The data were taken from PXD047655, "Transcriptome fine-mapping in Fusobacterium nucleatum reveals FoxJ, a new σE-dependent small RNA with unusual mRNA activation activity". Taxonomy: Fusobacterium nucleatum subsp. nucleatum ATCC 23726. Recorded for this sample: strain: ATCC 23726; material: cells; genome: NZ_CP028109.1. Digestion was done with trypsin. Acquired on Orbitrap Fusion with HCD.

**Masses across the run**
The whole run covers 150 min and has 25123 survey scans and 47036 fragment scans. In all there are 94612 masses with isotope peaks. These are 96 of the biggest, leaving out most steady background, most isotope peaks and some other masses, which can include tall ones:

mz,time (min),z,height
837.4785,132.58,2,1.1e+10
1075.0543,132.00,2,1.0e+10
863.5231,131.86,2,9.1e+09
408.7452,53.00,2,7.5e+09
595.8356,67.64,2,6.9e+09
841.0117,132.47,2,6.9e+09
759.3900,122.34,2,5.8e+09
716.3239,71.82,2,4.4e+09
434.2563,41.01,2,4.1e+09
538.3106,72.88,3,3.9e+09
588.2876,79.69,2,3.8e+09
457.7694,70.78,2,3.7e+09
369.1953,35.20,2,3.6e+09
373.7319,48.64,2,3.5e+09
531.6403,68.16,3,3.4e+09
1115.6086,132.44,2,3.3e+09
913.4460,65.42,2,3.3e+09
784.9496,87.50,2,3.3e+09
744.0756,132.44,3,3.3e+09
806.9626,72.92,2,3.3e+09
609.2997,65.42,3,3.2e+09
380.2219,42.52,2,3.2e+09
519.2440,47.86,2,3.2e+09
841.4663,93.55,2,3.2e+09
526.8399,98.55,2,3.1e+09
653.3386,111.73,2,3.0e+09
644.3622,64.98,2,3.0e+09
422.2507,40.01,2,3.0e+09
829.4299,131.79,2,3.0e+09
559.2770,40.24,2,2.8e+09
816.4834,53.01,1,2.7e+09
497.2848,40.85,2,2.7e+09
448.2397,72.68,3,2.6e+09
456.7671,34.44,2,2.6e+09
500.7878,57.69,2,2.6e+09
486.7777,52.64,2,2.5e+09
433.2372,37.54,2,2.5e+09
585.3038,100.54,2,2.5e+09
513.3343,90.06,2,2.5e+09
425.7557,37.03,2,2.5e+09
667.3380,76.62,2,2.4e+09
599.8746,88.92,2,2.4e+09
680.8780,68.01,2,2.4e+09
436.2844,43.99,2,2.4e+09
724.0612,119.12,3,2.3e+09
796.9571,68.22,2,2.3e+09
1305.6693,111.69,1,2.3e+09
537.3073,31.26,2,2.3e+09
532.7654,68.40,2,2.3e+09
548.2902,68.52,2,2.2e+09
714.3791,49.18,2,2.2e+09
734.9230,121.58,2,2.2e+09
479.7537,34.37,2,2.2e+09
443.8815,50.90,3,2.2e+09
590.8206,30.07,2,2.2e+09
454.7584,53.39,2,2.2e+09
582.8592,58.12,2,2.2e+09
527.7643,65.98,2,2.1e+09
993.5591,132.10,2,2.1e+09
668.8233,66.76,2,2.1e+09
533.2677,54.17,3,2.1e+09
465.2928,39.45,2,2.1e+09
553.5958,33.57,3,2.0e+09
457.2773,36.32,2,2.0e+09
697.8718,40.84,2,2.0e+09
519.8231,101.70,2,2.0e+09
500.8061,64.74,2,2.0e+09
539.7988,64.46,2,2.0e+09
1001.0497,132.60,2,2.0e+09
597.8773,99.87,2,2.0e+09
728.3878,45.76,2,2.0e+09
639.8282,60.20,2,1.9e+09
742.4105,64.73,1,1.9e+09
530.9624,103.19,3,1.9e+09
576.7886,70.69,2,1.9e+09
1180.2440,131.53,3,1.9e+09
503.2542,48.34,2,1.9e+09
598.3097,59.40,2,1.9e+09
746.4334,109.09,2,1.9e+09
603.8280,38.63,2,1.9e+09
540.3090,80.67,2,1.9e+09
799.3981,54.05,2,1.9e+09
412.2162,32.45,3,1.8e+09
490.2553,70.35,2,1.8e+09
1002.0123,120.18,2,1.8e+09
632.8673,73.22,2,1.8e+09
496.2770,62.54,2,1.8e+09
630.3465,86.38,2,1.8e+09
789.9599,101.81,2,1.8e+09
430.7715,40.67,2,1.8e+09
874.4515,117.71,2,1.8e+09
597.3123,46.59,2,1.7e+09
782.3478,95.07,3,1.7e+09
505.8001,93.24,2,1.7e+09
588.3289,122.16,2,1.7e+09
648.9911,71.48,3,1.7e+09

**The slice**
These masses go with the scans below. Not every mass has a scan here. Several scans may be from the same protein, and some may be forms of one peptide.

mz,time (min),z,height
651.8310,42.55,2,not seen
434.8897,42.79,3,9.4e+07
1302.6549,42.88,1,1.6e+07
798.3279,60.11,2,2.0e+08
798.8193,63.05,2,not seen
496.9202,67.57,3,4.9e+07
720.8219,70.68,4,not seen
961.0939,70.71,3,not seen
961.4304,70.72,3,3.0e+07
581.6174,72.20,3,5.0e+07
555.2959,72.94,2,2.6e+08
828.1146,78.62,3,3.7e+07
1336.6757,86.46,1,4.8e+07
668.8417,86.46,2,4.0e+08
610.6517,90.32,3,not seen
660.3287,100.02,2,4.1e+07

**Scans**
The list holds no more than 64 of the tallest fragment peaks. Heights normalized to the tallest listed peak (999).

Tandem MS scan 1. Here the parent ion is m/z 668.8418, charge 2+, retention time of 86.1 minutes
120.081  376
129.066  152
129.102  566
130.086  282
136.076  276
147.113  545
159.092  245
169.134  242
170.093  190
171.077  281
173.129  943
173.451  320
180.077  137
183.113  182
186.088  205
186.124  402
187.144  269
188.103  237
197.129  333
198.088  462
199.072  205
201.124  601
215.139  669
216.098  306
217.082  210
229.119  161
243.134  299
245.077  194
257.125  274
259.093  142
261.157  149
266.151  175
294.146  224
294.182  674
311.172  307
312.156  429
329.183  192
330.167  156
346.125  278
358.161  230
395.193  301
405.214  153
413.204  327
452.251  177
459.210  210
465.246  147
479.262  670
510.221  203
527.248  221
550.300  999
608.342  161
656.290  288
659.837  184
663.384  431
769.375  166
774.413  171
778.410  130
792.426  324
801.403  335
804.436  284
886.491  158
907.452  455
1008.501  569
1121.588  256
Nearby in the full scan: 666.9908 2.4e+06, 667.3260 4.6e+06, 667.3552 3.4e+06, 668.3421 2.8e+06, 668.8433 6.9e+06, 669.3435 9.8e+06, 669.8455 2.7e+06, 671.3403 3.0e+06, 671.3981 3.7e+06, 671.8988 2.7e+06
Interpreted peaks:
  120.081 imm(F)
  129.066 int. AG
  129.102 y1-H2O
  130.086 y1-NH3
  147.113 y1
  173.129 int. SL-CO
  183.113 int. SL-H2O
  186.088 int. GQ
  187.144 int. LT-CO
  188.103 a2
  197.129 int. LT-H2O
  198.088 b2-H2O
  199.072 b2-NH3
  201.124 int. SL
  215.139 int. LT
  216.098 b2
  217.082 int. TD
  243.134 int. EI
  245.077 int. DE
  257.125 int. AGQ
  294.182 y2
  311.172 b3-H2O
  312.156 b3-NH3
  329.183 b3
  330.167 int. LTD
  346.125 int. TDE
  358.161 int. DEI
  405.214 y3-NH3
  413.204 b4-NH3
  459.210 int. LTDE
  479.262 y4
  527.248 b5-H2O
  550.300 y5
  656.290 b6-H2O
  659.837 precursor-H2O++
  663.384 y6
  769.375 b7-H2O
  774.413 y7-H2O
  792.426 y7
  907.452 y8
  1008.501 y9
  1121.588 y10
Assignment: QSLTDEIAGQFK (near certain, 99%)
Protein: Lipoprotein (HMPREF0397_0888, D5RCF3)

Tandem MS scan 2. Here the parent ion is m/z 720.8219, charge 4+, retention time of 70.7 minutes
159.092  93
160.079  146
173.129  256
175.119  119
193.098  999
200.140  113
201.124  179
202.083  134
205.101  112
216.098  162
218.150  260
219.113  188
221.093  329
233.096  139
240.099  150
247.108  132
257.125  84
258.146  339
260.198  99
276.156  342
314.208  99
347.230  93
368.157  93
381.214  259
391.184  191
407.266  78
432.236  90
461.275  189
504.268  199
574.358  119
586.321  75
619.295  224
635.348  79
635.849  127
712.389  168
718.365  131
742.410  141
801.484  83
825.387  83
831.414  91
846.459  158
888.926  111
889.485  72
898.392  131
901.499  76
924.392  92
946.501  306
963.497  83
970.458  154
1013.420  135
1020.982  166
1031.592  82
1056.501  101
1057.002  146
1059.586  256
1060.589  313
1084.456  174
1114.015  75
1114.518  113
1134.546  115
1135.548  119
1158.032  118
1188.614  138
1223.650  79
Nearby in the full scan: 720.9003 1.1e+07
Interpreted peaks:
  193.098 a2
  221.093 b2
  258.146 y2-H2O
  276.156 y2
  391.184 y3
  504.268 y4
  619.295 y5
  718.365 y6
  831.414 y14++
  846.459 y7
  888.926 y15++
  970.458 y16++
  1020.982 y17++
  1056.501 y18++
  1057.002 y18++ iso1
  1114.015 y19++
  1114.518 y19++ iso1
  1188.614 y10
Assignment: GYMTNSDATYDAMRN(deam)NIDKVDIDEK (toss-up, 55%) or GYMTNSDATYDAMRNN(deam)IDKVDIDEK (toss-up, 40%)
Positional isomers that this scan does not fully resolve.
Protein: Lipoprotein (HMPREF0397_0888, D5RCF3)

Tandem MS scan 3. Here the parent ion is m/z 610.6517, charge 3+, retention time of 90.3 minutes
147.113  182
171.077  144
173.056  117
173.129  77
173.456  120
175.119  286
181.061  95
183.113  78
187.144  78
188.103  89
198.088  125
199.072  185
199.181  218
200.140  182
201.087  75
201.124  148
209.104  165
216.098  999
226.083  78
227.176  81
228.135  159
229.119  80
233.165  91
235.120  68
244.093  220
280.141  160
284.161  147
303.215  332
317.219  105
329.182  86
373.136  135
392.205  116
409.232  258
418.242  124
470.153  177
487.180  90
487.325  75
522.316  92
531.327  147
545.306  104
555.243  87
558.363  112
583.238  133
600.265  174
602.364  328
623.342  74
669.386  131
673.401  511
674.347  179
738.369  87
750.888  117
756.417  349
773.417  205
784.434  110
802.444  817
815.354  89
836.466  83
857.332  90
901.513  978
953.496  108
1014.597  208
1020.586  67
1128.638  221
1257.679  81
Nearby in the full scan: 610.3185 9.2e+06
Interpreted peaks:
  147.113 y1
  173.056 b2
  623.342 y5
  738.369 y6
  953.496 y8
Assignment: DGNYIISISKDSEFLK with an M+1 precursor (likely, 70%)
Protein: Lipoprotein (HMPREF0397_0888, D5RCF3), if the peptide is right

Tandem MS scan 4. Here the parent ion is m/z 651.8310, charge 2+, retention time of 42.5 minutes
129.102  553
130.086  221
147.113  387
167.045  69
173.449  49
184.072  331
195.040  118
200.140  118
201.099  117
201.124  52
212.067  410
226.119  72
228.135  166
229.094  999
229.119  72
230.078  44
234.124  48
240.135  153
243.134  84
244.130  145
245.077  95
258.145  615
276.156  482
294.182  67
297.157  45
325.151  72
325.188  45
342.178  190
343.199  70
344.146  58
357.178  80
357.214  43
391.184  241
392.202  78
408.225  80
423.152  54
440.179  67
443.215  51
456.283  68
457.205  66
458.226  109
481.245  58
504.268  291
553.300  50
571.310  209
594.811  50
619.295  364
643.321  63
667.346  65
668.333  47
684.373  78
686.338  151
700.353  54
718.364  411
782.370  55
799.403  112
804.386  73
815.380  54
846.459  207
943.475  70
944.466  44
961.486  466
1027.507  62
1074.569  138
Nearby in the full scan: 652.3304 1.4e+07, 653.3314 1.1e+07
Interpreted peaks:
  129.102 y1-H2O
  130.086 y1-NH3
  147.113 y1
  200.140 int. NI-CO
  201.099 a2
  201.124 int. ID-CO
  212.067 b2-NH3
  228.135 int. NI
  229.094 b2
  229.119 int. ID
  244.130 int. DK
  245.077 int. DE
  258.145 y2-H2O
  276.156 y2
  325.151 b3-NH3
  342.178 b3
  343.199 int. DKV
  344.146 int. DID
  357.214 int. IDK
  391.184 y3
  440.179 b4-NH3
  443.215 int. VDID
  456.283 int. IDKV
  457.205 b4
  458.226 int. DKVD
  481.245 y8++
  504.268 y4
  594.811 y10++
  619.295 y5
  643.321 precursor-NH3++
  667.346 b6-NH3
  684.373 b6
  700.353 y6-H2O
  718.364 y6
  782.370 b7-NH3
  799.403 b7
  846.459 y7
  943.475 y8-H2O
  944.466 y8-NH3
  961.486 y8
  1027.507 b9
  1074.569 y9
Assignment: NNIDKVDIDEK (near certain, 99%)
Protein: Lipoprotein (HMPREF0397_0888, D5RCF3)

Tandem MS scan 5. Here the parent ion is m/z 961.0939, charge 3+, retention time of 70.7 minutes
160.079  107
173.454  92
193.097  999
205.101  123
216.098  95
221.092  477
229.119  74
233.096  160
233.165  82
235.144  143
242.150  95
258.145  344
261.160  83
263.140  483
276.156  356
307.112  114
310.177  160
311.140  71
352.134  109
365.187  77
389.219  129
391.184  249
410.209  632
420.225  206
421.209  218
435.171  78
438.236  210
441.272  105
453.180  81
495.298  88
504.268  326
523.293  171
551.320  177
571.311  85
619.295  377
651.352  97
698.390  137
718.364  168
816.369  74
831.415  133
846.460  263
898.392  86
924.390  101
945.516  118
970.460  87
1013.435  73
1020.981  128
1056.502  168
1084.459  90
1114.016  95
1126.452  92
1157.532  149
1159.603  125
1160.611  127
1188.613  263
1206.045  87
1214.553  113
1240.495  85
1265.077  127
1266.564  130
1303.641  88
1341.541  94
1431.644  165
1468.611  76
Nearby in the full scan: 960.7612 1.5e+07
Interpreted peaks:
  193.097 a2
  205.101 int. MT-CO
  216.098 int. TN
  221.092 b2
  229.119 int. ID
  233.096 int. MT
  258.145 y2-H2O
  276.156 y2
  352.134 b3
  391.184 y3
  435.171 b4-H2O
  453.180 b4
  504.268 y4
  619.295 y5
  718.364 y6
  831.415 y14++
  846.460 y7
  970.460 y16++
  1020.981 y17++
  1056.502 y18++
  1114.016 y19++
  1157.532 y20++
  1188.613 y10
  1206.045 y21-NH3++
  1214.553 y21++
  1265.077 y22++
  1303.641 y11
Assignment: GYMTNSDATYDAMRN(deam)NIDKVDIDEK with an M+1 precursor (likely, 80%) or GYMTNSDATYDAMRNN(deam)IDKVDIDEK with an M+1 precursor (long shot, 10%)
Protein: Lipoprotein (HMPREF0397_0888, D5RCF3)

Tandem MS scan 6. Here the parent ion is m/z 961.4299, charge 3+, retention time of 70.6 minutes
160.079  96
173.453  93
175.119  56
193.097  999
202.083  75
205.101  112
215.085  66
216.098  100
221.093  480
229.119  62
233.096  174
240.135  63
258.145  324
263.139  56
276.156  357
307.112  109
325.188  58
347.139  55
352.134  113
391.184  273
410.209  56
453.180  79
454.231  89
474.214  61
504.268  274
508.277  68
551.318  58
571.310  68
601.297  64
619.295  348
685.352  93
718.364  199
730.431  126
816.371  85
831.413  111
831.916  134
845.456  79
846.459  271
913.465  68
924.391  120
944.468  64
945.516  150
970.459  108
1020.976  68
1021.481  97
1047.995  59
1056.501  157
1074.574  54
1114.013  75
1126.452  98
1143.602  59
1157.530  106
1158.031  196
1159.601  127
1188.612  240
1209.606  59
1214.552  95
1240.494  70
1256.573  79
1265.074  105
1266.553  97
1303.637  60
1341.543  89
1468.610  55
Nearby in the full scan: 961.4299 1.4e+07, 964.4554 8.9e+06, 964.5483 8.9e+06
Interpreted peaks:
  193.097 a2
  202.083 int. NS
  205.101 int. MT-CO
  215.085 int. MT-H2O
  216.098 int. TN
  221.093 b2
  229.119 int. ID
  233.096 int. MT
  258.145 y2-H2O
  276.156 y2
  347.139 int. MTN
  352.134 b3
  391.184 y3
  453.180 b4
  474.214 int. DAMR
  504.268 y4
  619.295 y5
  718.364 y6
  831.413 y14++
  831.916 y14++ iso1
  846.459 y7
  944.468 y8-NH3
  970.459 y16++
  1020.976 y17++
  1021.481 y17++ iso1
  1047.995 y18-NH3++
  1056.501 y18++
  1074.574 y9
  1114.013 y19++
  1157.530 y20++
  1158.031 y20++ iso1
  1188.612 y10
  1214.552 y21++
  1256.573 y22-NH3++
  1265.074 y22++
  1303.637 y11
Assignment: GYMTNSDATYDAMRN(deam)NIDKVDIDEK with an M+2 precursor (likely, 75%) or GYMTNSDATYDAMRNN(deam)IDKVDIDEK with an M+2 precursor (long shot, 15%)
Protein: Lipoprotein (HMPREF0397_0888, D5RCF3)

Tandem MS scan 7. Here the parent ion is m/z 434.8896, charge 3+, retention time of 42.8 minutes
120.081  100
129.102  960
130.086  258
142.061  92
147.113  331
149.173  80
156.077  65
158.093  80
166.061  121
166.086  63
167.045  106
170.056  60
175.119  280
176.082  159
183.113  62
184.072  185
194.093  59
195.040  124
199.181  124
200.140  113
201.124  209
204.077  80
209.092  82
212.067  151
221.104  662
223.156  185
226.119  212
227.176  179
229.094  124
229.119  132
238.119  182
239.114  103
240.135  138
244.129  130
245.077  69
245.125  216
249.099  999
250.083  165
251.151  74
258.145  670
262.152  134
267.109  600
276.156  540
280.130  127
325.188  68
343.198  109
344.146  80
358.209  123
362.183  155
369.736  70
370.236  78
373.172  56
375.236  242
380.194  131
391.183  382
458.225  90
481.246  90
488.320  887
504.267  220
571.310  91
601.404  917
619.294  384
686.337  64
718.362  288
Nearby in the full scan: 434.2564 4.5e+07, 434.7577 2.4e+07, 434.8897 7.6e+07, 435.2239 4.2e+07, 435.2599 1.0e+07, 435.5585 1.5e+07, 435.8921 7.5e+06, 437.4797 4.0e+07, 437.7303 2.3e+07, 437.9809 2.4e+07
Same neutral mass as scan 4, at another charge and at about the same time. Recurring here: that scan's b2, y1, y2, y3, y4, y5, y6 and y8++.
Interpreted peaks:
  129.102 y1-H2O
  130.086 y1-NH3
  147.113 y1
  212.067 b2-NH3
  229.094 b2
  258.145 y2-H2O
  276.156 y2
  343.198 int. DKV
  344.146 int. DID
  373.172 y3-H2O
  391.183 y3
  458.225 int. DKVD
  481.246 y8++
  504.267 y4
  619.294 y5
  718.362 y6
Assignment: NNIDKVDIDEK (near certain, 99%)
Protein: Lipoprotein (HMPREF0397_0888, D5RCF3)
Apparently also in the isolation window: EHILLSR (2+, m/z 434.26): y1 175.119, y2 262.152, b2 267.109, y3 375.236, b3 380.194, y4 488.320, y5 601.404

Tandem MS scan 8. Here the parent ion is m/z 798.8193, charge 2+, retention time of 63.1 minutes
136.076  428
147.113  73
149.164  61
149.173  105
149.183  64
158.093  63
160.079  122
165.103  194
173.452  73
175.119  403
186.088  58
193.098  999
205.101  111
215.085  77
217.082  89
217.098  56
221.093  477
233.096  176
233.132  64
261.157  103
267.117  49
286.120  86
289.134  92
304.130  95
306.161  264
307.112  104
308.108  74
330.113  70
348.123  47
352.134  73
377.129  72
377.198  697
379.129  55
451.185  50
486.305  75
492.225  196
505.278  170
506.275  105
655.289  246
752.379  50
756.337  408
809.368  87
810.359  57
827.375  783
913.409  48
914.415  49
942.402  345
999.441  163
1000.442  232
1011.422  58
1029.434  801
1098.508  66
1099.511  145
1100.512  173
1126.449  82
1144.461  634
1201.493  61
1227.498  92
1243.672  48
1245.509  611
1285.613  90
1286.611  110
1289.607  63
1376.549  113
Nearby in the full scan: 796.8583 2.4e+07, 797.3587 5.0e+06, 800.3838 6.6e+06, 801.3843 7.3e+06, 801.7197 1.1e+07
Interpreted peaks:
  136.076 imm(Y)
  158.093 y1-NH3
  175.119 y1
  193.098 a2
  205.101 int. MT-CO
  215.085 int. MT-H2O
  217.082 int. TN(deam)
  221.093 b2
  233.096 int. MT
  289.134 y2-NH3
  306.161 y2
  330.113 int. MTN(deam)-H2O
  348.123 int. MTN(deam)
  352.134 b3
  377.198 y3
  451.185 int. DATY
  492.225 y4
  655.289 y5
  756.337 y6
  809.368 y7-H2O
  827.375 y7
  942.402 y8
  1011.422 y9-H2O
  1029.434 y9
  1126.449 y10-H2O
  1144.461 y10
  1227.498 y11-H2O
  1245.509 y11
  1376.549 y12
Assignment: GYMTN(deam)SDATYDAMR (near certain, 99%)
Protein: Lipoprotein (HMPREF0397_0888, D5RCF3)

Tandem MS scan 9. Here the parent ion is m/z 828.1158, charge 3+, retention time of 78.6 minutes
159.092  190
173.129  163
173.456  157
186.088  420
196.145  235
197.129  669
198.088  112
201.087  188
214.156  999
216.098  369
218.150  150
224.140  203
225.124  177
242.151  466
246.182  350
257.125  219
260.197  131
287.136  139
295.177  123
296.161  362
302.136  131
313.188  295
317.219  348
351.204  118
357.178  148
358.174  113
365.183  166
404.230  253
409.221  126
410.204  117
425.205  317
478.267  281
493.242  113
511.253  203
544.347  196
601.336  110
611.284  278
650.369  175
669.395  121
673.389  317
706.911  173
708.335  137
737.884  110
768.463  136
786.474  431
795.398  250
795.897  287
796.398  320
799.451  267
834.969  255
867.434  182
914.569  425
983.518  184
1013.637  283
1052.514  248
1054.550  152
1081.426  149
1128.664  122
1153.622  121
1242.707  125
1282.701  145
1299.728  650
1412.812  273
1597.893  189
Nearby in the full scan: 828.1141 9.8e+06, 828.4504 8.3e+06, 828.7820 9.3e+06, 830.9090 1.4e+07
Interpreted peaks:
  186.088 int. AN
  198.088 int. NT-H2O
  214.156 a2
  216.098 int. NT
  224.140 b2-H2O
  225.124 b2-NH3
  242.151 b2
  246.182 y2
  257.125 int. AGQ
  287.136 int. ANT
  295.177 b3-H2O
  296.161 b3-NH3
  313.188 b3
  317.219 y3
  357.178 int. IEN
  358.174 int. NTAA
  409.221 b4-H2O
  410.204 b4-NH3
  511.253 b5-NH3
  544.347 y5
  650.369 y12++
  673.389 y6
  706.911 y13++
  768.463 y7-H2O
  786.474 y7
  796.398 b8-H2O
  799.451 y15++
  834.969 y16++
  867.434 b9-H2O
  914.569 y8
  1013.637 y9
  1052.514 b11-H2O
  1128.664 y10
  1242.707 y11
  1282.701 y12-NH3
  1299.728 y12
  1412.812 y13
  1597.893 y15
Assignment: QLANTNTAAGQIGNDVKIENIAVK (near certain, 99%)
Protein: Lipoprotein (HMPREF0397_0888, D5RCF3)

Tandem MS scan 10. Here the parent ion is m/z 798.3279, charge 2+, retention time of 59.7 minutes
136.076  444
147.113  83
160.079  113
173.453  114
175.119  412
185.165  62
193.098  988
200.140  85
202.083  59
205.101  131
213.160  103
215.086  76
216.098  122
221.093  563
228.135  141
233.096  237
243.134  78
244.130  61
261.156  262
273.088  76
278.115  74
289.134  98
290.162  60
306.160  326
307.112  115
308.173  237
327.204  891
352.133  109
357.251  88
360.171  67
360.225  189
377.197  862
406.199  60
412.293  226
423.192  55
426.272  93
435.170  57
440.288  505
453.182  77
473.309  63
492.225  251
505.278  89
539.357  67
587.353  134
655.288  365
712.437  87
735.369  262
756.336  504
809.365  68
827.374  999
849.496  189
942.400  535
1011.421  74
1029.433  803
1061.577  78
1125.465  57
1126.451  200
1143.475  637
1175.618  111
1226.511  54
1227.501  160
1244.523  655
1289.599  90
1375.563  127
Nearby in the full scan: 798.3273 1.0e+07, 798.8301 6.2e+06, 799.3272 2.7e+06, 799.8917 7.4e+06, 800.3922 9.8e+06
Against scan 8, the neutral mass is about 0.98 Da lighter. The peaks in common include scan 8's y2, y3, y4, y5, y6, y7, y8 and y9. Shifted by that mass: scan 8's y10 to 1143.475, y11 to 1244.523, y12 to 1375.563.
Interpreted peaks:
  136.076 imm(Y)
  175.119 y1
  193.098 a2
  202.083 int. NS
  205.101 int. MT-CO
  215.086 int. MT-H2O
  216.098 int. TN
  221.093 b2
  233.096 int. MT
  289.134 y2-NH3
  306.160 y2
  352.133 b3
  360.171 y3-NH3
  377.197 y3
  435.170 b4-H2O
  453.182 b4
  492.225 y4
  655.288 y5
  756.336 y6
  809.365 y7-H2O
  827.374 y7
  942.400 y8
  1011.421 y9-H2O
  1029.433 y9
  1125.465 y10-H2O
  1126.451 y10-NH3
  1143.475 y10
  1226.511 y11-H2O
  1227.501 y11-NH3
  1244.523 y11
  1375.563 y12
Assignment: GYMTNSDATYDAMR (near certain, 99%)
Protein: Lipoprotein (HMPREF0397_0888, D5RCF3)

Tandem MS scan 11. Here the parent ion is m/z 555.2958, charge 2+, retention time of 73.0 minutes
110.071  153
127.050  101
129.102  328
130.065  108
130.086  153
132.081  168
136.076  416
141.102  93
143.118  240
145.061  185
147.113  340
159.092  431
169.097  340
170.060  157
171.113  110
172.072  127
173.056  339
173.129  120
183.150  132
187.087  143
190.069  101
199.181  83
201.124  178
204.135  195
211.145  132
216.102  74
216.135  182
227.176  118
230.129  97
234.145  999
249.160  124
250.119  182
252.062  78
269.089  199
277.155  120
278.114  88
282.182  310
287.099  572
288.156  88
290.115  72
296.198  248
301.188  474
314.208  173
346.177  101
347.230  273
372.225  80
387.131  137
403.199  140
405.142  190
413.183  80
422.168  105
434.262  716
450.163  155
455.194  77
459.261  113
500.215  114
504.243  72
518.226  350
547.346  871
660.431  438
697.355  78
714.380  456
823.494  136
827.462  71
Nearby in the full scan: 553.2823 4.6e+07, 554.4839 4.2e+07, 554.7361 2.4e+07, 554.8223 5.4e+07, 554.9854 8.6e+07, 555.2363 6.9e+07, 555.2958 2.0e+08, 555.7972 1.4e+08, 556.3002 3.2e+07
Interpreted peaks:
  129.102 y1-H2O
  130.086 y1-NH3
  136.076 imm(Y)
  145.061 a2
  147.113 y1
  172.072 int. GN
  173.056 b2
  173.129 int. IS-CO
  199.181 int. II-CO
  201.124 int. IS
  216.135 y2-H2O
  227.176 int. II
  234.145 y2
  249.160 int. YI-CO
  250.119 int. NY-CO
  269.089 b3-H2O
  277.155 int. YI
  278.114 int. NY
  287.099 b3
  288.156 int. SIS
  296.198 int. IIS-H2O
  314.208 int. IIS
  347.230 y3
  422.168 a4
  434.262 y4
  450.163 b4
  547.346 y5
  660.431 y6
  823.494 y7
Assignment: DGNYIISISK (near certain, 99%)
Protein: Lipoprotein (HMPREF0397_0888, D5RCF3)

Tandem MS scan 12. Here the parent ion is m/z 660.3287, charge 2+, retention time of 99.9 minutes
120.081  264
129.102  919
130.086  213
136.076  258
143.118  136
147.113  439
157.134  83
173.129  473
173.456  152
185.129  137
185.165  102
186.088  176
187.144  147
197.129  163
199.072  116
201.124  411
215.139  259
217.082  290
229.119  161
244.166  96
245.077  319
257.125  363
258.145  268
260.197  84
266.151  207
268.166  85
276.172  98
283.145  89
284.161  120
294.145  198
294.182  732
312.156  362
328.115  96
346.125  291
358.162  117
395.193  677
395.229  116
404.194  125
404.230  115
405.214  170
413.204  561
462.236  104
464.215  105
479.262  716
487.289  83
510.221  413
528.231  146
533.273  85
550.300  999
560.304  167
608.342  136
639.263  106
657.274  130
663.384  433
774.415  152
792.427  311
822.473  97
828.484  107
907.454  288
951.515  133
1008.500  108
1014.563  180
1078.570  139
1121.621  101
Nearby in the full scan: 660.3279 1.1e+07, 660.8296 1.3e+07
Compared with scan 1, the neutral mass is about 17.03 Da lighter. The peaks in common include that scan's y1, y2, y4, y5, y6, y7, y8 and y9. Moved by the same mass: scan 1's b2 to 199.072, b3 to 312.156.
Interpreted peaks:
  120.081 imm(F)
  129.102 y1-H2O
  130.086 y1-NH3
  147.113 y1
  157.134 int. IA-CO
  173.129 int. SL-CO
  185.129 int. IA
  186.088 int. GQ
  187.144 int. LT-CO
  197.129 int. LT-H2O
  199.072 b2
  201.124 int. SL
  215.139 int. LT
  217.082 int. TD
  245.077 int. DE
  257.125 int. AGQ
  276.172 y2-H2O
  284.161 a3
  294.145 b3-H2O
  294.182 y2
  312.156 b3
  328.115 int. TDE-H2O
  346.125 int. TDE
  358.162 int. DEI
  395.193 b4-H2O
  404.194 int. AGQF
  404.230 y3-H2O
  405.214 y3-NH3
  413.204 b4
  462.236 y4-NH3
  479.262 y4
  510.221 b5-H2O
  528.231 b5
  533.273 y5-NH3
  550.300 y5
  639.263 b6-H2O
  657.274 b6
  663.384 y6
  774.415 y7-H2O
  792.427 y7
  907.454 y8
  1008.500 y9
Assignment: (pyro)-QSLTDEIAGQFK (near certain, 99%)
Protein: Lipoprotein (HMPREF0397_0888, D5RCF3)

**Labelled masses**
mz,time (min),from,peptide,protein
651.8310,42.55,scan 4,NNIDKVDIDEK,Lipoprotein (D5RCF3)
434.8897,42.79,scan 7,NNIDKVDIDEK,Lipoprotein (D5RCF3)
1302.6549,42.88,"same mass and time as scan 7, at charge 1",NNIDKVDIDEK,Lipoprotein (D5RCF3)
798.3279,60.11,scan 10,GYMTNSDATYDAMR,Lipoprotein (D5RCF3)
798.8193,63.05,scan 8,GYMTN(deam)SDATYDAMR,Lipoprotein (D5RCF3)
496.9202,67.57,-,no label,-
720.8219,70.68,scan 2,GYMTNSDATYDAMRN(deam)NIDKVDIDEK (site uncertain),Lipoprotein (D5RCF3)
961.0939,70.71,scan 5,GYMTNSDATYDAMRN(deam)NIDKVDIDEK with an M+1 precursor (uncertain),Lipoprotein (D5RCF3)
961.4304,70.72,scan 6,GYMTNSDATYDAMRN(deam)NIDKVDIDEK with an M+2 precursor (uncertain),Lipoprotein (D5RCF3)
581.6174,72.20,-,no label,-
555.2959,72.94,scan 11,DGNYIISISK,Lipoprotein (D5RCF3)
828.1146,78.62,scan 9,QLANTNTAAGQIGNDVKIENIAVK,Lipoprotein (D5RCF3)
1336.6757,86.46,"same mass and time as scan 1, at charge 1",QSLTDEIAGQFK,Lipoprotein (D5RCF3)
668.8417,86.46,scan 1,QSLTDEIAGQFK,Lipoprotein (D5RCF3)
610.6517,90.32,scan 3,DGNYIISISKDSEFLK with an M+1 precursor (uncertain),"Lipoprotein (D5RCF3), if the peptide is right"
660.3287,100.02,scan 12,(pyro)-QSLTDEIAGQFK,Lipoprotein (D5RCF3)

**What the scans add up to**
- Scans 1, 2, 4, 5, 6, 7, 8, 9, 10, 11 and 12: 6 peptides of Lipoprotein (HMPREF0397_0888, D5RCF3). These scans cover residues 117-163 and 175-198 of its 256 residues. Scan 3 may belong here too.